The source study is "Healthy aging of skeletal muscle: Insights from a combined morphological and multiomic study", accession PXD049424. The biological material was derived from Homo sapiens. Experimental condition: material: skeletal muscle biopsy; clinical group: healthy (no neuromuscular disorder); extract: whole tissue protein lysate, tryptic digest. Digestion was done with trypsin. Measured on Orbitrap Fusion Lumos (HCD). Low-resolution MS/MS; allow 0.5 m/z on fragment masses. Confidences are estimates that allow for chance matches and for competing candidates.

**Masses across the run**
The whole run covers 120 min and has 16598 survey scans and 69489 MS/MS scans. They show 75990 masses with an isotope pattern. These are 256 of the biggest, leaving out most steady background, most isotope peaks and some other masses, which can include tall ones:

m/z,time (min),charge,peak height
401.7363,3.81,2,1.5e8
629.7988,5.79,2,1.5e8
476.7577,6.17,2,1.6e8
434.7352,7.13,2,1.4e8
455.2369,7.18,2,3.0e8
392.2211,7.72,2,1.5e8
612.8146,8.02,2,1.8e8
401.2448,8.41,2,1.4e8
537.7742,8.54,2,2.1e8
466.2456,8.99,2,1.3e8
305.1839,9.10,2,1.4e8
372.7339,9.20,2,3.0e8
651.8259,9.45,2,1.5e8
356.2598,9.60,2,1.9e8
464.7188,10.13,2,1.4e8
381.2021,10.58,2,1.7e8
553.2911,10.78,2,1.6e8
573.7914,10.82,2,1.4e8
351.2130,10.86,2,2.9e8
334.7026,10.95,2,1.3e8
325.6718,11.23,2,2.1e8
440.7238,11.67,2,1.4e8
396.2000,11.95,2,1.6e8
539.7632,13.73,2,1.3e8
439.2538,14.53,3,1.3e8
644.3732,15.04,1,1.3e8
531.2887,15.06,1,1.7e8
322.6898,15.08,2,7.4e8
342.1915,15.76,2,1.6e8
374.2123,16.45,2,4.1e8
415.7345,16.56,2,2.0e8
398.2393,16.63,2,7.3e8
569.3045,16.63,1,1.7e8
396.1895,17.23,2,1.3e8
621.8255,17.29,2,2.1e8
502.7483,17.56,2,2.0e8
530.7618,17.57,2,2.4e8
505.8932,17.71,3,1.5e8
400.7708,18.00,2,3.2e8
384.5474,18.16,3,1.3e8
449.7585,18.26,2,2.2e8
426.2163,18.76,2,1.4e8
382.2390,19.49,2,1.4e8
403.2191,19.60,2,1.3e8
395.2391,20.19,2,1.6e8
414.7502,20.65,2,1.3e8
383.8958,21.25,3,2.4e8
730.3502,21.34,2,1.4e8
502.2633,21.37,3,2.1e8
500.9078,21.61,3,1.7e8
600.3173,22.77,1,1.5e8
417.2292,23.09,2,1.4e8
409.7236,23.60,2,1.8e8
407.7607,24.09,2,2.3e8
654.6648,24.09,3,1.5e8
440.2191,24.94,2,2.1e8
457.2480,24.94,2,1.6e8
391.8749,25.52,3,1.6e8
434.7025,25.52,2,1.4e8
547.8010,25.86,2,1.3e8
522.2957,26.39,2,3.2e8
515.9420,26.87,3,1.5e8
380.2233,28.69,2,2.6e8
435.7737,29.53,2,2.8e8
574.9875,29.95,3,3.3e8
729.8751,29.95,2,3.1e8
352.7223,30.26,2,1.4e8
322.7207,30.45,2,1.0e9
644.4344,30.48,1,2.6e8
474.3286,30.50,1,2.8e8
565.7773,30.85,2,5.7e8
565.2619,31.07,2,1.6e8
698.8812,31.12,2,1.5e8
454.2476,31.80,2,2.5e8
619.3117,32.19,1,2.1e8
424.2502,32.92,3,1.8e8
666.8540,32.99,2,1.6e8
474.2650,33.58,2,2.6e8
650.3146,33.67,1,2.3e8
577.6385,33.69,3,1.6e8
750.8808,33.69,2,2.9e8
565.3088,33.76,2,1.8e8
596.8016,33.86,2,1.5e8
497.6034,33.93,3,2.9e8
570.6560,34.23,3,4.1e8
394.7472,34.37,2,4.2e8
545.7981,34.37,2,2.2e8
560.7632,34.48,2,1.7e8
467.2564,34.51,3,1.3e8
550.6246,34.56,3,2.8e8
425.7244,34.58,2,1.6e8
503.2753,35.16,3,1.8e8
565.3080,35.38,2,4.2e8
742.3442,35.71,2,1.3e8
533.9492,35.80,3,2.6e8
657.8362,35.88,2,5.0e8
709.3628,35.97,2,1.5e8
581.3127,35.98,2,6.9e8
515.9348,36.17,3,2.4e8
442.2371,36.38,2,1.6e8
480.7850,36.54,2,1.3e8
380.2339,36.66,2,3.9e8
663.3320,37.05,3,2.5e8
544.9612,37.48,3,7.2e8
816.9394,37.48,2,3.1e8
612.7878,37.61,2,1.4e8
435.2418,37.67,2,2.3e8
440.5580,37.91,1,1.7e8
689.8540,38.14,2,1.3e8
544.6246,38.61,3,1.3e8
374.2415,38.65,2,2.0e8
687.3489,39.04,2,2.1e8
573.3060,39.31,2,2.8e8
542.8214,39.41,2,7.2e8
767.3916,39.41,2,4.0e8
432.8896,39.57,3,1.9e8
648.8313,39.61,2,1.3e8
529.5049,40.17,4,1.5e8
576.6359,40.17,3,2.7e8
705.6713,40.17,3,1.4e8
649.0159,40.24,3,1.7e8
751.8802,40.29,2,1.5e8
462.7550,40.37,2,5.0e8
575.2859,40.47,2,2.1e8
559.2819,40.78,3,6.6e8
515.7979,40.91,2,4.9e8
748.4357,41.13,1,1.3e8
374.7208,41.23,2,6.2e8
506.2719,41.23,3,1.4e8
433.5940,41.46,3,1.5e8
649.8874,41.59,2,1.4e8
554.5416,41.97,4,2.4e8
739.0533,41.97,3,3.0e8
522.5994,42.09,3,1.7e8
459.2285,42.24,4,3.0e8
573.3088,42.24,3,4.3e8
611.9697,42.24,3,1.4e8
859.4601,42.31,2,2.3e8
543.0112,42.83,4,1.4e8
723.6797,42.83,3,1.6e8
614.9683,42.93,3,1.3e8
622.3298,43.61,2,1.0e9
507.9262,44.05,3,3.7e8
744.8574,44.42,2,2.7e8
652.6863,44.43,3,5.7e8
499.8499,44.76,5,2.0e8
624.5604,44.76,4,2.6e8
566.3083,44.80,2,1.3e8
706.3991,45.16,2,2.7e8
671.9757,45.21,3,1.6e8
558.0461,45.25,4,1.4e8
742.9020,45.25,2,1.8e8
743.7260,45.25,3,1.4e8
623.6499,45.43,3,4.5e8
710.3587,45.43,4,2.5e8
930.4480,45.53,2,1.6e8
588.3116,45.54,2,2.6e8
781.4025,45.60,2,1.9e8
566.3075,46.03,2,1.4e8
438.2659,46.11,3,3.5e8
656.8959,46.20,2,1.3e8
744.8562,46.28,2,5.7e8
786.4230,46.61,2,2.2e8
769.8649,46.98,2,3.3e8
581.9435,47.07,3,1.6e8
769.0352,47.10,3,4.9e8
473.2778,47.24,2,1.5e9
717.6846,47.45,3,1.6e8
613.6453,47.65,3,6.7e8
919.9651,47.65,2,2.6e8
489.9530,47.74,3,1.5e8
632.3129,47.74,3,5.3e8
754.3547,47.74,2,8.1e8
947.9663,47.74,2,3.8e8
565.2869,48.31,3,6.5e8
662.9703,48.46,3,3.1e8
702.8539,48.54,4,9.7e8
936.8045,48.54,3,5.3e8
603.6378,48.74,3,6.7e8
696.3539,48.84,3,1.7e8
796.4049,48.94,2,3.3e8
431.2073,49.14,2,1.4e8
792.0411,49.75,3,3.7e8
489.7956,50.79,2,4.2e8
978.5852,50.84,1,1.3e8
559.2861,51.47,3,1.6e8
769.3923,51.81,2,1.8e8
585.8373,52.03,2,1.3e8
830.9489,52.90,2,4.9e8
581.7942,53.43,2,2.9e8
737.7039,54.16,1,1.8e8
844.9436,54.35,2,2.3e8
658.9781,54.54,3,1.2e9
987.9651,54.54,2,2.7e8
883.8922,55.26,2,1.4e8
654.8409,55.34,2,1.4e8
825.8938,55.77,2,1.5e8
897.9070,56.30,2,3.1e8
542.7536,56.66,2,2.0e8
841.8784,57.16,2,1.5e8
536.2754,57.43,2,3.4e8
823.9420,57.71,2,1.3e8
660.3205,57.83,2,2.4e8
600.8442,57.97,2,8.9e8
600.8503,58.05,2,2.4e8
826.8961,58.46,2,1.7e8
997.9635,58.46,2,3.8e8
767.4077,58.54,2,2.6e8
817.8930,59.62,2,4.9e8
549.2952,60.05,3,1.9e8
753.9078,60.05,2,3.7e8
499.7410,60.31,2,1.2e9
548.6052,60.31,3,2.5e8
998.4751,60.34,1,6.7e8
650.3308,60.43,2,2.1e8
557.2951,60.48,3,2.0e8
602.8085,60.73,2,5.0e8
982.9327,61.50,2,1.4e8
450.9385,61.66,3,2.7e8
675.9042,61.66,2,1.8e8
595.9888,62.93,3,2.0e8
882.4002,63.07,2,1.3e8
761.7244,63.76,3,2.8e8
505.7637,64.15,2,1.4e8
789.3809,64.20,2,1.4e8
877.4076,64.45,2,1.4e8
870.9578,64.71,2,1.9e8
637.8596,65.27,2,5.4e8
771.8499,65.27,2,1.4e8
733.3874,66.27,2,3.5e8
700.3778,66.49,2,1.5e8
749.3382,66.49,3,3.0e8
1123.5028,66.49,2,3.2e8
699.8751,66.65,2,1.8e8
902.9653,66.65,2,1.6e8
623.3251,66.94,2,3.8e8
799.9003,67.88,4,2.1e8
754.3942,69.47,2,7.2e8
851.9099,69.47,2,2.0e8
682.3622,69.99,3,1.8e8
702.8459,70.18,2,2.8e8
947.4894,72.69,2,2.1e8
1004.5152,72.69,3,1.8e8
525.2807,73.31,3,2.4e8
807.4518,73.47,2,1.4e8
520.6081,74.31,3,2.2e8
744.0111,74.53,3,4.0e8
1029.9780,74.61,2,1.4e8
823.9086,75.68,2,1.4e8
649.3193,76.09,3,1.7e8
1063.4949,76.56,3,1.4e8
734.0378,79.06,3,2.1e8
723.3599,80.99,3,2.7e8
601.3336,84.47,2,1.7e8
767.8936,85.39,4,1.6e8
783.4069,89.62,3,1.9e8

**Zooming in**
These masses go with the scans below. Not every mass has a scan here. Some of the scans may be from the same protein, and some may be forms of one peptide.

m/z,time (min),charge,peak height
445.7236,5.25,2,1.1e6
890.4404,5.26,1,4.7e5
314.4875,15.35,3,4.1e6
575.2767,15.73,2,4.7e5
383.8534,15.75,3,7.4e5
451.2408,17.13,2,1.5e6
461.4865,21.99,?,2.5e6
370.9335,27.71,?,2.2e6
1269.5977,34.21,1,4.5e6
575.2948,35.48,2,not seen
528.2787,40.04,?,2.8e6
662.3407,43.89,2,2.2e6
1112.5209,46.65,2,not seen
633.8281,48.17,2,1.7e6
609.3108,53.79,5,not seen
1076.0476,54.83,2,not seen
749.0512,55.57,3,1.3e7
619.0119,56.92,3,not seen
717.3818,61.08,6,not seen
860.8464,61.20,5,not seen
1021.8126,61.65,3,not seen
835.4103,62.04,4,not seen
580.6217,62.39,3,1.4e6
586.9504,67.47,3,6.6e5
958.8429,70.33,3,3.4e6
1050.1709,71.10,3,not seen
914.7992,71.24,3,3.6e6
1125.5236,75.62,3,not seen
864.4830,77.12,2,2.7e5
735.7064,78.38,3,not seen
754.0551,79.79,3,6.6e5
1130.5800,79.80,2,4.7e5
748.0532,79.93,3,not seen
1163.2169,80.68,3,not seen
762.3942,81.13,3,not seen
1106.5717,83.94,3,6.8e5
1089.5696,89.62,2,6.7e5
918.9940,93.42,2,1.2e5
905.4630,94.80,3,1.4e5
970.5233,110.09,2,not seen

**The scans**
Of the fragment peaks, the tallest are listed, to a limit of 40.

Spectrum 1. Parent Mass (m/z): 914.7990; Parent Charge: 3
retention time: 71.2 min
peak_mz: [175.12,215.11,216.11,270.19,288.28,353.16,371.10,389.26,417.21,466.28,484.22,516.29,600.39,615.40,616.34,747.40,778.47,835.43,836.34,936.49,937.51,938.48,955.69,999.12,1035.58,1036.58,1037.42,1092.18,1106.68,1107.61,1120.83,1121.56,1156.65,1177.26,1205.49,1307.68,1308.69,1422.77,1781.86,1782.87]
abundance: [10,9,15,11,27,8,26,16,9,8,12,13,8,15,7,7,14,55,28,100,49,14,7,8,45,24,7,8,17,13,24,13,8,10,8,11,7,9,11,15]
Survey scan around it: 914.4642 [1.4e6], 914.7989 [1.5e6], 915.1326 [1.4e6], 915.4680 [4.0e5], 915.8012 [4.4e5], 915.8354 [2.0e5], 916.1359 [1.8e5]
Peak annotations: 175.12 -> y1 or b2; 270.19 -> b3-H2O or y2-H2O; 288.28 -> y2; 371.10 -> b4-H2O; 389.26 -> b4; 417.21 -> y3; 484.22 -> b5-H2O; 516.29 -> y4; 615.40 -> y5; 616.34 -> y5+i; 747.40 -> y21^3; 778.47 -> y6; 835.43 -> y7; 836.34 -> y7+i; 936.49 -> y8; 937.51 -> y8+i; 955.69 -> y18^2; 999.12 -> y19^2; 1035.58 -> y9; 1036.58 -> y9+i; 1092.18 -> y20^2; 1106.68 -> y10; 1107.61 -> y10+i; 1120.83 -> y21^2; 1156.65 -> b11; 1177.26 -> y22^2; 1307.68 -> y13; 1308.69 -> y13+i; 1422.77 -> y14; 1781.86 -> y17
Sequence: SSITLGWSKPVYDGGSAVTGYVVEIR with an M+1 precursor (prob. 0.90)
Protein: Titin (TTN, Q8WZ42)

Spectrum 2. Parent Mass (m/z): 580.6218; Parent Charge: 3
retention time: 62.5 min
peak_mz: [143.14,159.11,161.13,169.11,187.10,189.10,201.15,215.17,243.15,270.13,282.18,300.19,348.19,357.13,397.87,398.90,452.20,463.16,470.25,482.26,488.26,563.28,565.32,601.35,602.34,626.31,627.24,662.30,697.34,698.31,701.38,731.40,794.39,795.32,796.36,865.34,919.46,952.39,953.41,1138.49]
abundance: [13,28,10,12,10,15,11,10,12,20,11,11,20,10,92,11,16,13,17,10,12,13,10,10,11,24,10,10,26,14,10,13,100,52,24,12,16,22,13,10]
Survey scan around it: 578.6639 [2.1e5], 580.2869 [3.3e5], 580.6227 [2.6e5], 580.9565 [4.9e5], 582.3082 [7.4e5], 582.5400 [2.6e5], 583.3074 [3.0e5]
Peak annotations: 159.11 -> W immonium; 161.13 -> a2; 189.10 -> b2; 270.13 -> b3-H2O; 348.19 -> y4; 357.13 -> b4-H2O; 397.87 -> y8^2; 463.16 -> y5; 470.25 -> b5-H2O; 488.26 -> b5; 601.35 -> b6; 626.31 -> y6; 627.24 -> y6+i; 697.34 -> y7; 698.31 -> y7+i; 794.39 -> y8; 795.32 -> y8+i; 865.34 -> y9; 952.39 -> y10; 953.41 -> y10+i; 1138.49 -> y11
Sequence: STVSLIWSAPAYDGGSK with an M+1 precursor (prob. 0.90)
Protein: Titin (TTN, Q8WZ42)

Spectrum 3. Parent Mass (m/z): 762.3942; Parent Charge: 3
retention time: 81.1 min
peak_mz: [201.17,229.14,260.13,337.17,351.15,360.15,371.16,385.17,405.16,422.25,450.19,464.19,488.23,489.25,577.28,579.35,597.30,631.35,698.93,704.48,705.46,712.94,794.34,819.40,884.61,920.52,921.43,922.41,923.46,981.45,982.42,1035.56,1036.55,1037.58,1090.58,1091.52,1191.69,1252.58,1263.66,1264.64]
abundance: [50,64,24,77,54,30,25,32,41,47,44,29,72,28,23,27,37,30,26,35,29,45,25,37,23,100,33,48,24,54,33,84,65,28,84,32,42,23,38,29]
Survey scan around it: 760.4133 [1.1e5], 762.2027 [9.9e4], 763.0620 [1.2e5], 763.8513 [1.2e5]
Peak annotations: 337.17 -> b3-H2O; 351.15 -> y3; 450.19 -> b4-H2O; 464.19 -> y4; 577.28 -> y5; 579.35 -> b5-H2O; 597.30 -> b5; 819.40 -> y7; 920.52 -> y8; 921.43 -> y8+i; 981.45 -> b9; 982.42 -> b9+i; 1090.58 -> y10; 1091.52 -> y10+i; 1191.69 -> y11; 1252.58 -> b12
Sequence: EPQIEPTADLTGITNQLITCK (prob. 0.99)
Protein: Titin (TTN, Q8WZ42)

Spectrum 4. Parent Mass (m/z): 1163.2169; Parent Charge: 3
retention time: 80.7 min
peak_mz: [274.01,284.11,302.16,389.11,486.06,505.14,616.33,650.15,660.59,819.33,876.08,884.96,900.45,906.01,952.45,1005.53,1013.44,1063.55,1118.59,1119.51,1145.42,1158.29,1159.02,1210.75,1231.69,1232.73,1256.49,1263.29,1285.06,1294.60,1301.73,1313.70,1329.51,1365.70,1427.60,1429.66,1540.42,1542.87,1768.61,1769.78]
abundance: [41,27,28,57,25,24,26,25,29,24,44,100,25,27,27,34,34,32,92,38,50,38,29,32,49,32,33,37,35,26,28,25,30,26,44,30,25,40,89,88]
Peak annotations: 389.11 -> y3; 505.14 -> b4; 616.33 -> b11^2 or b5-NH3; 819.33 -> b7; 884.96 -> y16^2; 900.45 -> y7; 1005.53 -> b9; 1013.44 -> y8; 1118.59 -> b10; 1119.51 -> b10+i; 1231.69 -> b11; 1232.73 -> b11+i; 1256.49 -> y11; 1285.06 -> b24-H2O^2; 1294.60 -> b24^2; 1301.73 -> b12-NH3; 1313.70 -> y12; 1427.60 -> y13; 1542.87 -> y14; 1768.61 -> y16; 1769.78 -> y16+i
Sequence: FDEIKADSVILSWDVPEDNGGGEITC[+57.0215]YSIEK with an M+1 precursor (prob. 0.90)
Protein: Titin (TTN, Q8WZ42)

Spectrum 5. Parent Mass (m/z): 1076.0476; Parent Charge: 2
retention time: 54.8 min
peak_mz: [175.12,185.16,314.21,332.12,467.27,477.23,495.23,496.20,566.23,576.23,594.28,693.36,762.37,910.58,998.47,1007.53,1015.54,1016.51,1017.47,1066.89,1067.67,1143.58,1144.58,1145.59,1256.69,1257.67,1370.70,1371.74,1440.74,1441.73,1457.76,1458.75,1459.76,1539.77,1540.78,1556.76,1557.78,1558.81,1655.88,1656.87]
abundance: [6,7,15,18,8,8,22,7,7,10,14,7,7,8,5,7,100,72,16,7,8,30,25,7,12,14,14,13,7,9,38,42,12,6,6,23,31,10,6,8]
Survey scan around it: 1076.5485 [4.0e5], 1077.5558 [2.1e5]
Peak annotations: 185.16 -> b2-H2O; 314.21 -> b3-H2O; 332.12 -> b3; 467.27 -> y3-H2O or a4; 477.23 -> b4-H2O; 495.23 -> b4; 496.20 -> b4+i; 566.23 -> a5; 576.23 -> b5-H2O; 594.28 -> b5; 693.36 -> b6; 998.47 -> y8-NH3; 1007.53 -> b9; 1015.54 -> y8; 1016.51 -> y8+i; 1143.58 -> y9; 1144.58 -> y9+i; 1256.69 -> y10; 1370.70 -> y11; 1440.74 -> y12-NH3; 1457.76 -> y12; 1458.75 -> y12+i; 1539.77 -> y13-NH3; 1540.78 -> y13-NH3+i; 1556.76 -> y13; 1655.88 -> y14; 1656.87 -> y14+i
Sequence: TTEYVVSNLKPGVNYYFR with an M+1 precursor (prob. 0.45); alternatively TTEYVVSNLKPGVN[+0.9840]YYFR (prob. 0.15); alternatively TTEYVVSN[+0.9840]LKPGVNYYFR (prob. 0.15); alternatively something unlisted (prob. 0.25)
Protein: Titin (TTN, Q8WZ42), if the peptide is right

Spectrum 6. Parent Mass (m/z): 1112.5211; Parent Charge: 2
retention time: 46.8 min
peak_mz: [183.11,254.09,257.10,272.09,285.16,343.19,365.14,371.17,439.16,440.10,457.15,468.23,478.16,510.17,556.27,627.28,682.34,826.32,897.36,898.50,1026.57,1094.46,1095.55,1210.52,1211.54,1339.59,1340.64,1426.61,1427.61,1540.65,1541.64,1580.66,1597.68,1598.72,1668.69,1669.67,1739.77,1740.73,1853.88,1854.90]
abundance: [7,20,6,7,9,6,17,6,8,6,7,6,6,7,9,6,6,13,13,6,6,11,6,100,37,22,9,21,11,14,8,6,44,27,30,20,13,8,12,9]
Peak annotations: 183.11 -> b2-H2O; 254.09 -> b3-H2O; 272.09 -> b3; 343.19 -> a4; 365.14 -> y3; 371.17 -> b4; 457.15 -> a5; 468.23 -> b5-NH3; 478.16 -> y4; 556.27 -> b6; 627.28 -> b7; 826.32 -> y7; 897.36 -> y8; 898.50 -> y8+i; 1026.57 -> y9; 1094.46 -> b12-NH3; 1210.52 -> y11; 1211.54 -> y11+i; 1339.59 -> y12; 1340.64 -> y12+i; 1426.61 -> y13; 1427.61 -> y13+i; 1540.65 -> y14; 1541.64 -> y14+i; 1580.66 -> y15-NH3; 1597.68 -> y15; 1598.72 -> y15+i; 1668.69 -> y16; 1669.67 -> y16+i; 1739.77 -> y17; 1740.73 -> y17+i; 1853.88 -> y18; 1854.90 -> y18+i
Sequence: VTAVNAAGNSEPSEASNFISCR (prob. 0.99)
Protein: Titin (TTN, Q8WZ42)

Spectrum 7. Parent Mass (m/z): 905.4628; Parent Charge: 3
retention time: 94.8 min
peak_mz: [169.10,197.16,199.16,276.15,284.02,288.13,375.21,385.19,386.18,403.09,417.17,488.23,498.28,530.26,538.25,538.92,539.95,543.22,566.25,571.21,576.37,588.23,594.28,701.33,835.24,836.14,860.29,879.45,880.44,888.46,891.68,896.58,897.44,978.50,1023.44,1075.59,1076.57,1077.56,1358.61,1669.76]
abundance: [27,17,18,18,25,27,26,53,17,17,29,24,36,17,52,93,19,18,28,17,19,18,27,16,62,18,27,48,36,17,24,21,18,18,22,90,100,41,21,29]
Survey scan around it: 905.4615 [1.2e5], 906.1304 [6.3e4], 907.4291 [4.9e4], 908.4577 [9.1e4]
Peak annotations: none made
Sequence: no reliable match

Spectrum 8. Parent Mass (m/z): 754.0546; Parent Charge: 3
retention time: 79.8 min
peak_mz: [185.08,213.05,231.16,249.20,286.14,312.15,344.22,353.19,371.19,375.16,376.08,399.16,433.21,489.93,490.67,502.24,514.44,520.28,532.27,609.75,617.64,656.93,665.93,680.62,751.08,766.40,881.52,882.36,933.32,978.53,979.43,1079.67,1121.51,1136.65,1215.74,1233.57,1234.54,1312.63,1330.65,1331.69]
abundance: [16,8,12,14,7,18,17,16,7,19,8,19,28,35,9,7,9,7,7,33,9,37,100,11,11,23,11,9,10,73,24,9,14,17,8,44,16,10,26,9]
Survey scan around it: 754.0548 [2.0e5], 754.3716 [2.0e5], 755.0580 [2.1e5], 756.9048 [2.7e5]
Peak annotations: 231.16 -> b2-H2O; 249.20 -> b2; 344.22 -> b3-H2O; 375.16 -> y3; 433.21 -> b4; 489.93 -> y8^2 or y4; 514.44 -> b10^2; 532.27 -> b5; 617.64 -> y11^2; 656.93 -> y12-H2O^2; 665.93 -> y12^2; 766.40 -> y6; 881.52 -> y7; 978.53 -> y8; 979.43 -> y8+i; 1079.67 -> y9; 1136.65 -> y10; 1215.74 -> y11-H2O; 1233.57 -> y11; 1234.54 -> y11+i; 1312.63 -> y12-H2O; 1330.65 -> y12; 1331.69 -> y12+i
Sequence: FTLAVSPVDPPGTPDYIDVTR (prob. 0.99)
Protein: Titin (TTN, Q8WZ42)

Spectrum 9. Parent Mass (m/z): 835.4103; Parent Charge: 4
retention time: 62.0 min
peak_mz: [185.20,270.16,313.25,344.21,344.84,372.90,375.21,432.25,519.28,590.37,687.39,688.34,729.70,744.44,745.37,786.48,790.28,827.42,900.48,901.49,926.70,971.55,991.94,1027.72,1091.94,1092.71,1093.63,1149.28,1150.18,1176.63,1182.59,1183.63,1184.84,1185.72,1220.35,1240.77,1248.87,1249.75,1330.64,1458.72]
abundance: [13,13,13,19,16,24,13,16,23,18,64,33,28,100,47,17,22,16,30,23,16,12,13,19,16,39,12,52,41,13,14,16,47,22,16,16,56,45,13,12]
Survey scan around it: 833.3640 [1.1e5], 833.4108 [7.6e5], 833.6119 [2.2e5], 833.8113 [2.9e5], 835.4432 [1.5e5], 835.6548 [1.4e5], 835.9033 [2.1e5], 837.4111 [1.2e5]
Peak annotations: 344.21 -> y7^2; 372.90 -> y8^2; 375.21 -> y3 or b3; 432.25 -> y4; 519.28 -> y5; 590.37 -> y6; 687.39 -> y7; 688.34 -> y7+i; 744.44 -> y8; 745.37 -> y8+i; 790.28 -> b21^3; 900.48 -> y10; 926.70 -> b16^2; 971.55 -> y11; 1027.72 -> b18^2; 1091.94 -> b19^2; 1149.28 -> b20^2; 1176.63 -> b11; 1184.84 -> b21^2; 1220.35 -> b22^2; 1248.87 -> b23^2
Sequence: FKVTGLTEGNEYEFHVMAENAAGVGPASGISR (prob. 0.90)
Protein: Titin (TTN, Q8WZ42)

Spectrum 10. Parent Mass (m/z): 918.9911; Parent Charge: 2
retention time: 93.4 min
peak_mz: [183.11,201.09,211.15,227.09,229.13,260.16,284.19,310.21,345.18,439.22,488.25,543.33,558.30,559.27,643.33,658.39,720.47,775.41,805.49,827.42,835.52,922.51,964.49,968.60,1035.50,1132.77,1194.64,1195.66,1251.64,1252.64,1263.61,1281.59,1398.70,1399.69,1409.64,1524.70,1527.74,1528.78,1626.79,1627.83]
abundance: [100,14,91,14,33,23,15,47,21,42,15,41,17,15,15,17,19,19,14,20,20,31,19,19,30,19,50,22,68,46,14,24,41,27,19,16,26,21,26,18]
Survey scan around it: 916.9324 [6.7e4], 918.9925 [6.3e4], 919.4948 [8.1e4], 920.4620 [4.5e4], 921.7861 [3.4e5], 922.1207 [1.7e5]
Peak annotations: 183.11 -> a2; 211.15 -> b2; 260.16 -> y2; 310.21 -> b3; 439.22 -> b4; 543.33 -> y5; 558.30 -> a5; 643.33 -> b6; 658.39 -> y6; 805.49 -> y7; 968.60 -> y8; 1194.64 -> y10; 1195.66 -> y10+i; 1251.64 -> y11; 1252.64 -> y11+i; 1398.70 -> y12; 1399.69 -> y12+i; 1527.74 -> y13; 1528.78 -> y13+i; 1626.79 -> y14; 1627.83 -> y14+i
Sequence: PIVEFGPEYFDGLIIK (prob. 0.99)
Protein: Titin (TTN, Q8WZ42)

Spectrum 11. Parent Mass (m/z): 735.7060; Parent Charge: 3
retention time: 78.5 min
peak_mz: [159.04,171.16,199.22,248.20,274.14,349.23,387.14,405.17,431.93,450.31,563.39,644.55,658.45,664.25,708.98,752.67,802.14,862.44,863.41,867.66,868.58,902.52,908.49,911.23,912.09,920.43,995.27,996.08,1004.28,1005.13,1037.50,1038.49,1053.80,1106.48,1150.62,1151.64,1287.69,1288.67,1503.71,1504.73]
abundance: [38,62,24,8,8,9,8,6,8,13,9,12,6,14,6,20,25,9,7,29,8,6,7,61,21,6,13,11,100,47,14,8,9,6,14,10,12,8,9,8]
Peak annotations: 159.04 -> W immonium; 171.16 -> a2; 199.22 -> b2; 248.20 -> y2; 349.23 -> y3; 450.31 -> y4; 563.39 -> y5; 644.55 -> y11^2; 658.45 -> y6-H2O; 708.98 -> y12^2; 752.67 -> y13^2; 802.14 -> y14^2; 867.66 -> y15^2; 908.49 -> y8; 911.23 -> y16^2; 1004.28 -> y17^2; 1037.50 -> y9; 1038.49 -> y9+i; 1053.80 -> y18^2; 1150.62 -> y10; 1151.64 -> y10+i; 1287.69 -> y11; 1288.67 -> y11+i; 1503.71 -> y13; 1504.73 -> y13+i
Sequence: VVWSMVSEHLEECIITTTK (prob. 0.99)
Protein: Titin (TTN, Q8WZ42)

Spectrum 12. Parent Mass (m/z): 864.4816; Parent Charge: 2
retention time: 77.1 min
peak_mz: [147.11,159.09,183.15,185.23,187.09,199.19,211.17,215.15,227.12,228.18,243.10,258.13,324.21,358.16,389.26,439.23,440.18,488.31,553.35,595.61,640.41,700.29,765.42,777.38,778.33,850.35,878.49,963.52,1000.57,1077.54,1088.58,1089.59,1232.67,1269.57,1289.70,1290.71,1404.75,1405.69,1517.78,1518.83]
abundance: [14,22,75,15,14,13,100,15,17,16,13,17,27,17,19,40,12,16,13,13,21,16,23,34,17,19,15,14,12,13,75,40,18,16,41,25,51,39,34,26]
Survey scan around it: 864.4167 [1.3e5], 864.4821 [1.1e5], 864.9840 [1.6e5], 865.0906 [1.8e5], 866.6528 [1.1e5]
Peak annotations: 147.11 -> y1; 183.15 -> a2; 211.17 -> b2; 258.13 -> y2-H2O; 324.21 -> b3; 389.26 -> y3; 439.23 -> b4; 440.18 -> b4+i; 488.31 -> y4; 553.35 -> b6; 640.41 -> b7; 765.42 -> y6; 850.35 -> b9; 878.49 -> y7; 963.52 -> b10; 1077.54 -> b11; 1088.58 -> y9; 1089.59 -> y9+i; 1232.67 -> y11; 1289.70 -> y12; 1290.71 -> y12+i; 1404.75 -> y13; 1405.69 -> y13+i; 1517.78 -> y14; 1518.83 -> y14+i
Sequence: PLIDGGSPIINYVIEK (prob. 0.99)
Protein: Titin (TTN, Q8WZ42)

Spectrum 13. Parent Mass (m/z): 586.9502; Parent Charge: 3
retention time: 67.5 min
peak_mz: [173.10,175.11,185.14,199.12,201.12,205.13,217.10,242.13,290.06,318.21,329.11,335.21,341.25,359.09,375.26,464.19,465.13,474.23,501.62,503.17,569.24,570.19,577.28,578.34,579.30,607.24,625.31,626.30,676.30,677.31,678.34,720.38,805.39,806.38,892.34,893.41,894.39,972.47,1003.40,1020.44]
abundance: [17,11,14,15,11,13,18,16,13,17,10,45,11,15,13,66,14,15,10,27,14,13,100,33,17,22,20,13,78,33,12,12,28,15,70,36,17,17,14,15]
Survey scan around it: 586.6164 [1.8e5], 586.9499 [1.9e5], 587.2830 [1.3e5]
Peak annotations: 175.11 -> y1; 205.13 -> b2; 318.21 -> b3; 335.21 -> y2; 375.26 -> b4; 464.19 -> y3; 465.13 -> y3+i; 577.28 -> y4; 578.34 -> y4+i; 607.24 -> b6-H2O; 625.31 -> b6; 676.30 -> y5; 677.31 -> y5+i; 720.38 -> b7-H2O; 805.39 -> y6; 892.34 -> y7; 893.41 -> y7+i
Sequence: FGIGSYLQ[+0.9840]SEVIEC[+57.0215]R (prob. 0.90)
Protein: Titin (TTN, Q8WZ42)

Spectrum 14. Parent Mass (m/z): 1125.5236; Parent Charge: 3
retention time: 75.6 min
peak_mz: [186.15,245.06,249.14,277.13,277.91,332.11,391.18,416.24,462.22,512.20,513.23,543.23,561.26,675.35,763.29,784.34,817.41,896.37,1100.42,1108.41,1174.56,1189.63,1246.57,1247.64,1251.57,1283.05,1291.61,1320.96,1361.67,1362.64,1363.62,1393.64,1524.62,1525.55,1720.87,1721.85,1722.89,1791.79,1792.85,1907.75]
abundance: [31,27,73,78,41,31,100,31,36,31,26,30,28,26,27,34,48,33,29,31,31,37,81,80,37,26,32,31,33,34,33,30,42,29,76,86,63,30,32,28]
Peak annotations: 249.14 -> a2; 277.13 -> b2; 391.18 -> b3; 462.22 -> a4; 512.20 -> y4; 763.29 -> y14^2; 817.41 -> y7; 896.37 -> y17^2; 1189.63 -> y11; 1246.57 -> y12; 1247.64 -> y12+i; 1283.05 -> y24-NH3^2 or y24-H2O^2; 1291.61 -> y24^2; 1361.67 -> y13; 1362.64 -> y13+i; 1524.62 -> y14; 1525.55 -> y14+i; 1720.87 -> y16; 1721.85 -> y16+i; 1791.79 -> y17; 1792.85 -> y17+i
Sequence: IYNVTSDGMSLTWDAPVYDGGSEVTGFHVEK (prob. 0.90)
Protein: Titin (TTN, Q8WZ42)

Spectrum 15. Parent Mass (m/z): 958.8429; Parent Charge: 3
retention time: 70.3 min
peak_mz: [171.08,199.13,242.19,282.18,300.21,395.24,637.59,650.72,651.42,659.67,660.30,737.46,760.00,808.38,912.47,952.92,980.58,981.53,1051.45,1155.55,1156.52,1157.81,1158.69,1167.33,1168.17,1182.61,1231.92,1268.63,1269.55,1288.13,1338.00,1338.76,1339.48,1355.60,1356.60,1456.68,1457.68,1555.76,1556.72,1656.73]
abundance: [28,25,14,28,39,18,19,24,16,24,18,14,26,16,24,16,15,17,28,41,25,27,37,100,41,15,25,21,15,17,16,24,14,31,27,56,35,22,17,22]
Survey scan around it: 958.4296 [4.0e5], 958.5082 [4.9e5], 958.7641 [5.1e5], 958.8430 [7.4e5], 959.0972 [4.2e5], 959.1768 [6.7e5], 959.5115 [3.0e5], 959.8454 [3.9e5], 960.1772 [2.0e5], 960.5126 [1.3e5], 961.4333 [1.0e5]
Peak annotations: 171.08 -> a2; 199.13 -> b2; 282.18 -> b3-H2O; 300.21 -> b3; 395.24 -> b4-H2O; 659.67 -> b12^2; 760.00 -> b14^2 or b21^3; 912.47 -> y7; 952.92 -> precursor-H2O^3; 1156.52 -> y9; 1158.69 -> y20-H2O^2; 1167.33 -> y20^2; 1231.92 -> y21^2; 1268.63 -> b23-NH3^2 or b23-H2O^2; 1269.55 -> y10; 1288.13 -> y22^2; 1338.76 -> y23^2; 1356.60 -> y11
Sequence: VVTLKPTVLEHTVTSLN[+0.9840]EGEQYLFR (prob. 0.25); alternatively VVTLKPTVLEHTVTSLNEGEQYLFR with an M+1 precursor (prob. 0.20); alternatively something unlisted (prob. 0.55)
A deamidated peptide is hard to tell from a heavier isotope of the unmodified one.
Protein: Titin (TTN, Q8WZ42), if the peptide is right

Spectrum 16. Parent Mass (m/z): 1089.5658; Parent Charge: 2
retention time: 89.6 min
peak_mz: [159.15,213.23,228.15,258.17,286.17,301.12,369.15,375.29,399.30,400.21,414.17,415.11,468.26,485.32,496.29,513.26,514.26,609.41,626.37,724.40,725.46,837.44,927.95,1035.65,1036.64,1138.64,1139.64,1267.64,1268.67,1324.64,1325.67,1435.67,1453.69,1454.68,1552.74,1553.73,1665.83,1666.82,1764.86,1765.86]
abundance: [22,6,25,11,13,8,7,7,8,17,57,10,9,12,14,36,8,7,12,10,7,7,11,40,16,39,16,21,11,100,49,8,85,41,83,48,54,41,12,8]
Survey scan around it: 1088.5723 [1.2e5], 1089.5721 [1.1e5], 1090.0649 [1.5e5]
Peak annotations: 159.15 -> W immonium; 228.15 -> b2; 258.17 -> y2-H2O; 375.29 -> y3; 414.17 -> b3; 415.11 -> b3+i; 485.32 -> a4; 496.29 -> b4-NH3; 513.26 -> b4; 514.26 -> b4+i; 609.41 -> b5-NH3; 626.37 -> b5; 724.40 -> y6; 725.46 -> b6; 1035.65 -> y9; 1036.64 -> y9+i; 1138.64 -> y10; 1139.64 -> y10+i; 1267.64 -> y11; 1268.67 -> y11+i; 1324.64 -> y12; 1325.67 -> y12+i; 1435.67 -> y13-H2O; 1453.69 -> y13; 1552.74 -> y14; 1553.73 -> y14+i; 1665.83 -> y15; 1666.82 -> y15+i; 1764.86 -> y16; 1765.86 -> y16+i
Sequence: LNWVIVEGECPTLSYVVTR (prob. 0.99)
Protein: Titin (TTN, Q8WZ42)

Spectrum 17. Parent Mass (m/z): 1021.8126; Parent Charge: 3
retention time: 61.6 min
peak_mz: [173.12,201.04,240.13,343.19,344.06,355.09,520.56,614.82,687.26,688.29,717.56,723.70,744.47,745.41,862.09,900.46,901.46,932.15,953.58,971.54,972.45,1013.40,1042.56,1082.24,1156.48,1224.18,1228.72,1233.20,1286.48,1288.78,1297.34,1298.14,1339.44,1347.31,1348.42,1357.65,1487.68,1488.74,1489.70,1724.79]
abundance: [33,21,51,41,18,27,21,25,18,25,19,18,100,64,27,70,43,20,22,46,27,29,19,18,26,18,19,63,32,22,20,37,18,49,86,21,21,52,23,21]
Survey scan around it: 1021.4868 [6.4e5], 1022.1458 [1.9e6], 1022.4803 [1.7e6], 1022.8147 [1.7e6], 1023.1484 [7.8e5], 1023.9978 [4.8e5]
Compared with scan 9, the neutral mass is about 275.20 Da lighter. Recurring here: that scan's y7, y10 and y11.
Peak annotations: 173.12 -> a2; 201.04 -> b2; 240.13 -> b3-H2O; 343.19 -> a4; 687.26 -> y7; 744.47 -> y8 or y16^2; 900.46 -> y10; 953.58 -> y11-H2O; 971.54 -> y11; 972.45 -> y11+i; 1042.56 -> y12; 1082.24 -> y21^2; 1156.48 -> y13; 1228.72 -> b24-H2O^2; 1347.31 -> y26^2; 1487.68 -> y16
Sequence: VTGLTEGNEYEFHVMAENAAGVGPASGISR (prob. 0.90)
Protein: Titin (TTN, Q8WZ42)

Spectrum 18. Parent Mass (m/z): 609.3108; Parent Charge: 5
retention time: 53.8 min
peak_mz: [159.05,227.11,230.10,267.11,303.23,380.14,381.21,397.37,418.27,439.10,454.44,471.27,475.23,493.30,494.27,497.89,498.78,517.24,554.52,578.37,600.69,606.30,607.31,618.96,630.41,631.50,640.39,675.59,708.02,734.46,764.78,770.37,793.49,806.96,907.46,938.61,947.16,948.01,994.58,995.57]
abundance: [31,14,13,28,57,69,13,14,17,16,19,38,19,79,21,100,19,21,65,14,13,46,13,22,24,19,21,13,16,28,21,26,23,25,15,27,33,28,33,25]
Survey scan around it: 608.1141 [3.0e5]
Peak annotations: 159.05 -> W immonium; 267.11 -> b2; 303.23 -> y2; 380.14 -> b3; 381.21 -> b3+i; 397.37 -> y6^2; 418.27 -> y3; 454.44 -> y7^2; 475.23 -> b4-H2O; 493.30 -> b4; 494.27 -> b4+i; 497.89 -> y8^2; 517.24 -> y4; 554.52 -> y9^2; 578.37 -> a5; 606.30 -> b5; 607.31 -> b5+i; 618.96 -> y10^2; 630.41 -> y5; 734.46 -> b6; 770.37 -> y20^3; 793.49 -> y6; 907.46 -> y7; 947.16 -> y17^2; 994.58 -> y8; 995.57 -> y8+i
Sequence: EHIIIQWTKPESDGGNEISNYLVDKR with an M+1 precursor (prob. 0.65); alternatively EHIIIQWTKPESDGGN[+0.9840]EISNYLVDKR (prob. 0.20); alternatively something unlisted (prob. 0.15)
Protein: Titin (TTN, Q8WZ42)

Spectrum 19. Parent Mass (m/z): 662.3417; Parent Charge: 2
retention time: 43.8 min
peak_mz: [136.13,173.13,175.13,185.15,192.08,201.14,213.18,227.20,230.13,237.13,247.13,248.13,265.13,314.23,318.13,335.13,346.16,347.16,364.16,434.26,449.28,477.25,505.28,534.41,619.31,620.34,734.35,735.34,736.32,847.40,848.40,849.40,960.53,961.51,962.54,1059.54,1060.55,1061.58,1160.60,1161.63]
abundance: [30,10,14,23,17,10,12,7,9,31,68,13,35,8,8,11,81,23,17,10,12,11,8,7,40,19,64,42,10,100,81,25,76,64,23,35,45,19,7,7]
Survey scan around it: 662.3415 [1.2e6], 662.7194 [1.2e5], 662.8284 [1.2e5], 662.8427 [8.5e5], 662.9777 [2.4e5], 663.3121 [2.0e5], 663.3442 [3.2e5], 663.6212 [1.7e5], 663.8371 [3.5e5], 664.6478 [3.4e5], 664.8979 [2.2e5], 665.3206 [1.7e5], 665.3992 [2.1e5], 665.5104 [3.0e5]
Peak annotations: 175.13 -> y1; 237.13 -> a2; 247.13 -> b2-H2O; 265.13 -> b2; 318.13 -> y2-NH3; 335.13 -> y2; 346.16 -> b3-H2O; 364.16 -> b3; 434.26 -> y3; 449.28 -> a4; 477.25 -> b4; 505.28 -> y4; 619.31 -> y5; 620.34 -> y5+i; 734.35 -> y6; 847.40 -> y7; 960.53 -> y8; 1059.54 -> y9; 1160.60 -> y10
Sequence: YTVILDNAVC[+57.0215]R (prob. 0.99)
Protein: Titin (TTN, Q8WZ42)

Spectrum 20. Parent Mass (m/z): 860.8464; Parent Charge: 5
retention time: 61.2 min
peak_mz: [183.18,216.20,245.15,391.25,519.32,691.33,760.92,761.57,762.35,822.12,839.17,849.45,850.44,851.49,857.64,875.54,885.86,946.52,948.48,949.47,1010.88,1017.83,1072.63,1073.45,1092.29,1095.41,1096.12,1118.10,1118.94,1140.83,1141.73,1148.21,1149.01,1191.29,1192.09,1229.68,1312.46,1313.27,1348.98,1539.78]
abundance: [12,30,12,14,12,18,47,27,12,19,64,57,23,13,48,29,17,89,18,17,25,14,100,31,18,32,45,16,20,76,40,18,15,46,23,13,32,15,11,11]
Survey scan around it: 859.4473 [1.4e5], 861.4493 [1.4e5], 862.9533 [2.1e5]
Peak annotations: none made
Sequence: no peptide assigned

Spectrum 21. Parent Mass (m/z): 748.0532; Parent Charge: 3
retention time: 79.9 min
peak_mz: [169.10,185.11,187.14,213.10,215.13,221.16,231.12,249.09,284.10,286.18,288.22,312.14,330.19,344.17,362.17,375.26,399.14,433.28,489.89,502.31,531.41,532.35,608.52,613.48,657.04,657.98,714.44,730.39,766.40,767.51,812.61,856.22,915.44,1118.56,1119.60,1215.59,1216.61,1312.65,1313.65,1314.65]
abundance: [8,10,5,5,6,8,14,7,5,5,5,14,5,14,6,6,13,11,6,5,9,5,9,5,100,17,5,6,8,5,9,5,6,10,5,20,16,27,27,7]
Compared with scan 8, this peptide measures about 18.00 Da lighter. Shared peaks include that scan's b2, b4, b5, y3 and y6. Shifted by that mass, divided by the ion's charge: that scan's y10 to 1118.56, y11 to 1215.59, y11^2 to 608.52, y12 to 1312.65, y12^2 to 657.04.
Peak annotations: 221.16 -> a2; 231.12 -> b2-H2O; 249.09 -> b2; 344.17 -> b3-H2O; 362.17 -> b3; 375.26 -> y3; 433.28 -> b4; 531.41 -> y9^2; 532.35 -> b5; 608.52 -> y11^2; 657.04 -> y12^2; 714.44 -> y13^2; 766.40 -> y6; 767.51 -> y6+i; 812.61 -> y15^2; 856.22 -> y16^2; 1118.56 -> y10; 1119.60 -> y10+i; 1215.59 -> y11; 1216.61 -> y11+i; 1312.65 -> y12; 1313.65 -> y12+i
Sequence: FTLAVSPVDPPGTPD[-18.0106]YIDVTR (prob. 0.60); alternatively FTLAVSPVDPPGT[-18.0106]PDYIDVTR (prob. 0.25); alternatively something unlisted (prob. 0.15)
Positional isomers that this scan does not fully resolve.
Protein: Titin (TTN, Q8WZ42)

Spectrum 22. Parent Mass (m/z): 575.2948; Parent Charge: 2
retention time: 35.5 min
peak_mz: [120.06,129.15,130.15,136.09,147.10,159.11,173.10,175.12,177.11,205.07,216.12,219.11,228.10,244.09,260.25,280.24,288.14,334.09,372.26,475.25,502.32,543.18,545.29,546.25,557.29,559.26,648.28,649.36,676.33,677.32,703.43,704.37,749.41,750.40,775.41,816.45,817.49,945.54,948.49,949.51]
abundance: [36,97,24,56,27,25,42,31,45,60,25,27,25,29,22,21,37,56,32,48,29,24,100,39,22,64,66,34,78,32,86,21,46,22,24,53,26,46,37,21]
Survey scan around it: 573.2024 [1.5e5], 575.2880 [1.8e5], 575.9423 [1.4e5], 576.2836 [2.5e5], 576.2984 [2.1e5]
Peak annotations: 129.15 -> y1-H2O; 147.10 -> y1; 177.11 -> a2; 205.07 -> b2; 260.25 -> y2; 288.14 -> y5^2; 334.09 -> b3; 475.25 -> y4; 557.29 -> y5-NH3; 703.43 -> y6; 704.37 -> y6+i; 816.45 -> y7; 817.49 -> y7+i; 945.54 -> y8
Sequence: TCEIEVSQLK (prob. 0.99)
Protein: Titin (TTN, Q8WZ42)

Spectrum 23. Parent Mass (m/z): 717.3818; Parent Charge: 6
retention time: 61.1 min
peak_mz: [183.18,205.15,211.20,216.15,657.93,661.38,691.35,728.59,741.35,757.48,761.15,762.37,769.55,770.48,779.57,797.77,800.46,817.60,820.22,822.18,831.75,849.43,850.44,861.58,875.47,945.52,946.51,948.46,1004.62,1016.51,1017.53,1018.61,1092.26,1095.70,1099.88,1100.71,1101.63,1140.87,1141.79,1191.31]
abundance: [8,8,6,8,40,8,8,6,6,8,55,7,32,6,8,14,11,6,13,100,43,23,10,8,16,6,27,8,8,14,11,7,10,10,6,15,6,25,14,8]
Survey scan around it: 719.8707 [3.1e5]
Peak annotations: 205.15 -> b2; 691.35 -> y6; 728.59 -> y20^3; 761.15 -> y21^3; 849.43 -> y8; 850.44 -> y8+i; 875.47 -> y24^3; 945.52 -> b9; 948.46 -> y9; 1016.51 -> b10; 1017.53 -> b10+i; 1092.26 -> y20^2; 1095.70 -> b11-H2O or y30^3; 1140.87 -> y21^2
Sequence: FGVSKPLESAPIIAEHPFVPPSAPTRPEVYHVSANAMSIR (prob. 0.90)
Protein: Titin (TTN, Q8WZ42)

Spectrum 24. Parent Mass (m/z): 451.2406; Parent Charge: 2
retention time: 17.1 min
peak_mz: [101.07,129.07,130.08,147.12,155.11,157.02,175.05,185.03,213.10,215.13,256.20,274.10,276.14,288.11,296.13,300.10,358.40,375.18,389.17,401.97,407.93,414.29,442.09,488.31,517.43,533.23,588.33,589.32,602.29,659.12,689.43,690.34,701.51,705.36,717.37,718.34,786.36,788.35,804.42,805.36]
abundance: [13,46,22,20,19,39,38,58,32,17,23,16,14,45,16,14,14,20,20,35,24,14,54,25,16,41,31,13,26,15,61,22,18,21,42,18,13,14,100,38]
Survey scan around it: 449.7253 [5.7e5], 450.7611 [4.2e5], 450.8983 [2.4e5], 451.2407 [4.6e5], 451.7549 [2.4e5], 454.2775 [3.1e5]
Peak annotations: 157.02 -> y1-H2O; 175.05 -> y1; 185.03 -> a2; 213.10 -> b2; 288.11 -> y2; 300.10 -> b3; 375.18 -> y3; 442.09 -> precursor-H2O^2; 488.31 -> y4; 602.29 -> y5; 689.43 -> y6; 690.34 -> y6+i; 786.36 -> y7-H2O; 804.42 -> y7; 805.36 -> y7+i
Sequence: PDSNLSLR (prob. 0.99)
Protein: Titin (TTN, Q8WZ42)

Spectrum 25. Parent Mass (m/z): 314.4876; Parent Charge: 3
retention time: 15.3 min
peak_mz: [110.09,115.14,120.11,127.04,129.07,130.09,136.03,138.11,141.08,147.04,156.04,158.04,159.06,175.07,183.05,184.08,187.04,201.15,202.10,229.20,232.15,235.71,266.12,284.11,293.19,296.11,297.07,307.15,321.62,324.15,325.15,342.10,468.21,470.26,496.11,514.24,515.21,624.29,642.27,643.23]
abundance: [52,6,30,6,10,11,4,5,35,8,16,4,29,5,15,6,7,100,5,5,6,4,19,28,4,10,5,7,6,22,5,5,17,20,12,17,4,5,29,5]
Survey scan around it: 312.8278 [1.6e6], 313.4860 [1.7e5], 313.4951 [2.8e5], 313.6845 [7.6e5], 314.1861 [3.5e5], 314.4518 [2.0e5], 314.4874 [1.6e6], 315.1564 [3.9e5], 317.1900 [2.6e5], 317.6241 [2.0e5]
Peak annotations: 110.09 -> H immonium; 129.07 -> y1-H2O; 130.09 -> y1-NH3; 147.04 -> y1; 159.06 -> W immonium; 187.04 -> b2; 235.71 -> y3^2; 266.12 -> y2-H2O; 284.11 -> y2; 293.19 -> y4^2; 321.62 -> y5^2; 470.26 -> y3; 624.29 -> y5-H2O; 642.27 -> y5; 643.23 -> y5+i
Sequence: ADLGDWHK (prob. 0.99)
Protein: Titin (TTN, Q8WZ42)

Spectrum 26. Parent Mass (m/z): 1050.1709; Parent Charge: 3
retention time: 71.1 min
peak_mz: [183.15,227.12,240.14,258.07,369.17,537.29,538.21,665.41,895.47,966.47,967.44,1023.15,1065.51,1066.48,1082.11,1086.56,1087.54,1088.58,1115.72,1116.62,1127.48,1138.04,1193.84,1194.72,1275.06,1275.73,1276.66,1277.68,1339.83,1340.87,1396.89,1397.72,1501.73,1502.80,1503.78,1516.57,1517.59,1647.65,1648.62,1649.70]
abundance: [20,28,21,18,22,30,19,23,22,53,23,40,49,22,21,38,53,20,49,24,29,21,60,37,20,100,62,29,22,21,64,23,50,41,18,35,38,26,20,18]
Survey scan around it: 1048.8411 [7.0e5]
Peak annotations: 240.14 -> b3-H2O; 258.07 -> b3; 369.17 -> y3; 537.29 -> y5; 665.41 -> y6; 895.47 -> y8; 966.47 -> y9; 967.44 -> y9+i; 1065.51 -> y10; 1066.48 -> y10+i; 1115.72 -> y20^2; 1127.48 -> b11; 1193.84 -> y22^2; 1275.06 -> y23^2; 1275.73 -> y12; 1276.66 -> y12+i; 1339.83 -> y24^2; 1396.89 -> y25^2; 1501.73 -> y14; 1502.80 -> y14+i; 1516.57 -> b14; 1517.59 -> b14+i; 1647.65 -> b15; 1648.62 -> b15+i
Sequence: VSAVNEYGVGEPYEMPEPIVATEQPAPPR plus a sodium ion in place of a proton (+21.982 Da), site not determined (prob. 0.90)
Protein: Titin (TTN, Q8WZ42)

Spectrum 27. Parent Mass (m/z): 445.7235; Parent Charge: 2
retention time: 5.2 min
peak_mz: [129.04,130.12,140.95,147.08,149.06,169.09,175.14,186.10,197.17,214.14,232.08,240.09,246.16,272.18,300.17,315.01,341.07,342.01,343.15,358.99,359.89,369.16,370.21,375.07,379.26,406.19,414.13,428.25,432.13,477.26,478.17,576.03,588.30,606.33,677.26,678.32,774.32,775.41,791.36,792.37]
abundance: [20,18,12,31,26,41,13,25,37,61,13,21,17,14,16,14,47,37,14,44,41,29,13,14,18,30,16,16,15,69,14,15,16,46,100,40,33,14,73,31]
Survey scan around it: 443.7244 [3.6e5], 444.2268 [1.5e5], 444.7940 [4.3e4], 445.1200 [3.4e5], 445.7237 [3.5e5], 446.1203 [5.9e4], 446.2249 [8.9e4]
Peak annotations: 129.04 -> y1-H2O; 147.08 -> y1; 186.10 -> a2; 197.17 -> b2-NH3; 214.14 -> b2; 246.16 -> y2; 406.19 -> y3; 414.13 -> b4; 477.26 -> y4; 478.17 -> y4+i; 588.30 -> y5-H2O; 606.33 -> y5; 677.26 -> y6; 678.32 -> y6+i; 791.36 -> y7; 792.37 -> y7+i
Sequence: VNAEAC[+57.0215]VK (prob. 0.99)
Protein: Titin (TTN, Q8WZ42)

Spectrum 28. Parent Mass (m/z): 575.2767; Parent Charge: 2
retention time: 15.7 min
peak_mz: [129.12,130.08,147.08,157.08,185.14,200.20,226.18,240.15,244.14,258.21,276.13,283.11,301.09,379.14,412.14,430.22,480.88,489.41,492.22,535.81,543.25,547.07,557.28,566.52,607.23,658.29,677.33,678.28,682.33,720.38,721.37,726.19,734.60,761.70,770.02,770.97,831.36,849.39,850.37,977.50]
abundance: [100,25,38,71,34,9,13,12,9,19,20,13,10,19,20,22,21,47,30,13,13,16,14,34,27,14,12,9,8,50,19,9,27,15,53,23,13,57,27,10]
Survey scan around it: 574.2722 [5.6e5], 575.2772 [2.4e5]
Peak annotations: 129.12 -> y1-H2O; 147.08 -> y1; 258.21 -> y2-H2O; 276.13 -> y2; 283.11 -> b3-H2O; 301.09 -> b3; 379.14 -> y3; 412.14 -> b4-H2O; 430.22 -> b4; 489.41 -> y8^2; 492.22 -> y4; 543.25 -> b5; 566.52 -> precursor-H2O^2; 607.23 -> y5; 658.29 -> b6; 720.38 -> y6; 721.37 -> y6+i; 831.36 -> y7-H2O; 849.39 -> y7; 850.37 -> y7+i; 977.50 -> y8
Sequence: GDKELDLCEK (prob. 0.99)
Protein: Titin (TTN, Q8WZ42)

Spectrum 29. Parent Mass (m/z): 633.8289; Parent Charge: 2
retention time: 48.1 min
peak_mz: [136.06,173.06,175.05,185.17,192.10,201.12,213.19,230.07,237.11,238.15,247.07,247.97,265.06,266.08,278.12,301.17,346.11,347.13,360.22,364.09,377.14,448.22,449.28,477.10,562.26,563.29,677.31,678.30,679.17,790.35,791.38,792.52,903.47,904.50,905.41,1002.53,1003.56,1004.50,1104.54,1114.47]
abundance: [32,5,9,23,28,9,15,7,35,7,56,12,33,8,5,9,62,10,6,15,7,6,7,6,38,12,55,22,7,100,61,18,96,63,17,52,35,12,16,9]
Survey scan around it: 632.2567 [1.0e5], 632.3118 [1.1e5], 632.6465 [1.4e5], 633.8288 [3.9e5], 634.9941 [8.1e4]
Relative to scan 19, this peptide measures about 57.03 Da lighter. The peaks in common include that scan's b2, b3 and y1. Shifted by that mass: scan 19's y2 to 278.12, y3 to 377.14, y4 to 448.22, y5 to 562.26, y6 to 677.31.
Peak annotations: 175.05 -> y1; 237.11 -> a2; 247.07 -> b2-H2O; 265.06 -> b2; 278.12 -> y2; 346.11 -> b3-H2O; 360.22 -> y3-NH3; 364.09 -> b3; 377.14 -> y3; 448.22 -> y4; 449.28 -> a4; 562.26 -> y5; 563.29 -> y5+i; 677.31 -> y6; 678.30 -> y6+i; 790.35 -> y7; 791.38 -> y7+i; 903.47 -> y8; 904.50 -> y8+i; 1002.53 -> y9; 1003.56 -> y9+i
Sequence: YTVILDNAVCR (prob. 0.99)
Protein: Titin (TTN, Q8WZ42)

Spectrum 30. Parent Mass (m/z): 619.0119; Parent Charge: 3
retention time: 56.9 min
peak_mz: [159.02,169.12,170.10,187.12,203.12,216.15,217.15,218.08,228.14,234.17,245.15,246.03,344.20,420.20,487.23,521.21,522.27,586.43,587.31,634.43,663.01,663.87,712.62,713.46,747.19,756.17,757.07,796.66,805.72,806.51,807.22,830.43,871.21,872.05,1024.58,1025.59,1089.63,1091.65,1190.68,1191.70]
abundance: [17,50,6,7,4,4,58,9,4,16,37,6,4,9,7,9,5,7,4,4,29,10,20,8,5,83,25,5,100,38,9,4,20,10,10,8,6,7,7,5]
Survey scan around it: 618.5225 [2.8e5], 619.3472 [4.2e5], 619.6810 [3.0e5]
Peak annotations: 159.02 -> W immonium; 217.15 -> a2; 228.14 -> b2-NH3; 234.17 -> y2; 245.15 -> b2; 344.20 -> b3; 420.20 -> y3; 521.21 -> y4; 634.43 -> y5; 663.01 -> y12^2; 712.62 -> y13^2; 756.17 -> y14^2; 796.66 -> y15-H2O^2; 805.72 -> y15^2; 871.21 -> y16^2; 1024.58 -> y9 or b10
Sequence: LMVSVSGRPPPVITWSK with an M+1 precursor (prob. 0.80); alternatively something unlisted (prob. 0.20)
Protein: Titin (TTN, Q8WZ42), if the peptide is right

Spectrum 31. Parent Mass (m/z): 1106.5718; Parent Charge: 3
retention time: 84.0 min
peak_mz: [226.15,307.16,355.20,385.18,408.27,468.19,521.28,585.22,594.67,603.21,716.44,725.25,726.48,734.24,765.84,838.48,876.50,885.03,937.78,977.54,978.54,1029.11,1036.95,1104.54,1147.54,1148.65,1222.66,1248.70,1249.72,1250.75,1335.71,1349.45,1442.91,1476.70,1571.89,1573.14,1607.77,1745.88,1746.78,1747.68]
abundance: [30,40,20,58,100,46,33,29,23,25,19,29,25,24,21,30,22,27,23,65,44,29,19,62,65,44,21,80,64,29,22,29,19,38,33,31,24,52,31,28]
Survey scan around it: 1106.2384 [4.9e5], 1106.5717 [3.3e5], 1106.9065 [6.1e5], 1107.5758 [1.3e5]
Peak annotations: 307.16 -> y2; 408.27 -> y3; 521.28 -> y4; 603.21 -> b6-H2O; 716.44 -> b7-H2O; 734.24 -> b7; 876.50 -> y7; 937.78 -> y17^2; 977.54 -> y8; 1104.54 -> b10; 1147.54 -> y10; 1148.65 -> y10+i; 1248.70 -> y11; 1249.72 -> y11+i; 1442.91 -> b13; 1476.70 -> y13; 1571.89 -> b14; 1745.88 -> y16; 1746.78 -> y16+i
Sequence: EAFSSVIIKEPQIEPTADLTGITNQLITC[+57.0215]K with an M+1 precursor (prob. 0.80); alternatively EAFSSVIIKEPQ[+0.9840]IEPTADLTGITNQLITC[+57.0215]K (prob. 0.05); alternatively something unlisted (prob. 0.15)
Protein: Titin (TTN, Q8WZ42)

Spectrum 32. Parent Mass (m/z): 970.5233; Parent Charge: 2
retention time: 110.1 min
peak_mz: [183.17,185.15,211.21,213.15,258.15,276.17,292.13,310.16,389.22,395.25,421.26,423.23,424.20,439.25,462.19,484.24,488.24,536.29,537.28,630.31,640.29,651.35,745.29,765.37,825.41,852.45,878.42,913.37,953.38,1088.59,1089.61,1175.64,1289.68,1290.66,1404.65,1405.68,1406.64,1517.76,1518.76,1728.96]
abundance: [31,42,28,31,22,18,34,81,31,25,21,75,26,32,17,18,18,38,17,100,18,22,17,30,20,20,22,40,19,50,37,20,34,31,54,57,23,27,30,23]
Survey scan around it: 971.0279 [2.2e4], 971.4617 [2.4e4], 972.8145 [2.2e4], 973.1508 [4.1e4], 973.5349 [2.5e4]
Compared with scan 12, this peptide measures about 212.08 Da heavier. Shared peaks include scan 12's y3, y4, y7, y9, y12, y13 and y14. Moved by the same mass: scan 12's b2 to 423.23 (b4 here), b3 to 536.29 (b5 here), b7 to 852.45 (b9 here).
Peak annotations: 185.15 -> a2; 213.15 -> b2; 258.15 -> y2-H2O; 276.17 -> y2; 292.13 -> b3-H2O; 310.16 -> b3; 389.22 -> y3; 395.25 -> a4; 423.23 -> b4; 424.20 -> b4+i; 488.24 -> y4; 536.29 -> b5; 537.28 -> b5+i; 651.35 -> b6 or y5; 765.37 -> y6 or b8; 852.45 -> b9; 878.42 -> y7; 913.37 -> y17^2; 1088.59 -> y9; 1089.61 -> y9+i; 1175.64 -> y10 or b12; 1289.68 -> y12; 1290.66 -> y12+i; 1404.65 -> y13; 1405.68 -> y13+i; 1517.76 -> y14; 1518.76 -> y14+i
Sequence: DPPLIDGGSPIINYVIEK (prob. 0.99)
Protein: Titin (TTN, Q8WZ42)

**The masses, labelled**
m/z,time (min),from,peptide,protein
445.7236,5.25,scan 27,VNAEAC[+57.0215]VK,TTN
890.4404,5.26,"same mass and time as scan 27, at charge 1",VNAEAC[+57.0215]VK,TTN
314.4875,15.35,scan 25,ADLGDWHK,TTN
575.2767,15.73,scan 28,GDKELDLCEK,TTN
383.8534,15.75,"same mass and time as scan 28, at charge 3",GDKELDLCEK,TTN
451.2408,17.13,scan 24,PDSNLSLR,TTN
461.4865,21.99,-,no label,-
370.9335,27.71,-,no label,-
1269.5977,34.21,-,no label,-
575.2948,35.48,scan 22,TCEIEVSQLK,TTN
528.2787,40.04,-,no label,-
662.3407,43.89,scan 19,YTVILDNAVC[+57.0215]R,TTN
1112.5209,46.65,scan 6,VTAVNAAGNSEPSEASNFISCR,TTN
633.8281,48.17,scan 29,YTVILDNAVCR,TTN
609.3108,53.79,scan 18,EHIIIQWTKPESDGGNEISNYLVDKR with an M+1 precursor (modification uncertain),TTN
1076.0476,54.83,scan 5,TTEYVVSNLKPGVNYYFR with an M+1 precursor (only a guess),"TTN, if the peptide is right"
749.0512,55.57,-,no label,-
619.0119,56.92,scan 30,LMVSVSGRPPPVITWSK with an M+1 precursor (uncertain),"TTN, if the peptide is right"
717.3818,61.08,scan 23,FGVSKPLESAPIIAEHPFVPPSAPTRPEVYHVSANAMSIR,TTN
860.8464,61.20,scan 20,no label,-
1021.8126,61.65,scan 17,VTGLTEGNEYEFHVMAENAAGVGPASGISR,TTN
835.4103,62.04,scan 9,FKVTGLTEGNEYEFHVMAENAAGVGPASGISR,TTN
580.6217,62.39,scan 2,STVSLIWSAPAYDGGSK with an M+1 precursor,TTN
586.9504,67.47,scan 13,FGIGSYLQ[+0.9840]SEVIEC[+57.0215]R,TTN
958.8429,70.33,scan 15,VVTLKPTVLEHTVTSLN[+0.9840]EGEQYLFR (only a guess),"TTN, if the peptide is right"
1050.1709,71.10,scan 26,"VSAVNEYGVGEPYEMPEPIVATEQPAPPR plus a sodium ion in place of a proton (+21.982 Da), site not determined",TTN
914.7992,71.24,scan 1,SSITLGWSKPVYDGGSAVTGYVVEIR with an M+1 precursor,TTN
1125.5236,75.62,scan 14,IYNVTSDGMSLTWDAPVYDGGSEVTGFHVEK,TTN
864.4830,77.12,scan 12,PLIDGGSPIINYVIEK,TTN
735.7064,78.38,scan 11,VVWSMVSEHLEECIITTTK,TTN
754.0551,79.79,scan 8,FTLAVSPVDPPGTPDYIDVTR,TTN
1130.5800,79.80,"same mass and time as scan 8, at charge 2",FTLAVSPVDPPGTPDYIDVTR,TTN
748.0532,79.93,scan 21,FTLAVSPVDPPGTPD[-18.0106]YIDVTR (site uncertain),TTN
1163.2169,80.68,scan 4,FDEIKADSVILSWDVPEDNGGGEITC[+57.0215]YSIEK with an M+1 precursor,TTN
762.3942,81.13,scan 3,EPQIEPTADLTGITNQLITCK,TTN
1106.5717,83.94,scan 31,EAFSSVIIKEPQIEPTADLTGITNQLITC[+57.0215]K with an M+1 precursor (modification uncertain),TTN
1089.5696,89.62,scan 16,LNWVIVEGECPTLSYVVTR,TTN
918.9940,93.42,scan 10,PIVEFGPEYFDGLIIK,TTN
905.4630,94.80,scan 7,no label,-
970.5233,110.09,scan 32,DPPLIDGGSPIINYVIEK,TTN

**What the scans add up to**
- Scans 1, 2, 3, 4, 6, 8, 9, 10, 11, 12, 13, 14, 16, 17, 18, 19, 21, 22, 23, 24, 25, 26, 27, 28, 29, 31 and 32: 25 peptides of Titin (TTN, Q8WZ42). These scans cover residues 27938-27956, 28108-28133, 28314-28331, 28444-28453, 28561-28571, 28593-28623, 28692-28722, 28775-28795, 28883-28898, 29139-29170, 29222-29237, 29321-29328, 29449-29477, 29558-29587, 29748-29787, 29880-29896, 30011-30020, 30112-30130, 30181-30206, 30242-30263 and 30839-30853 of its 34350 residues. Scans 5, 15 and 30 may belong here too.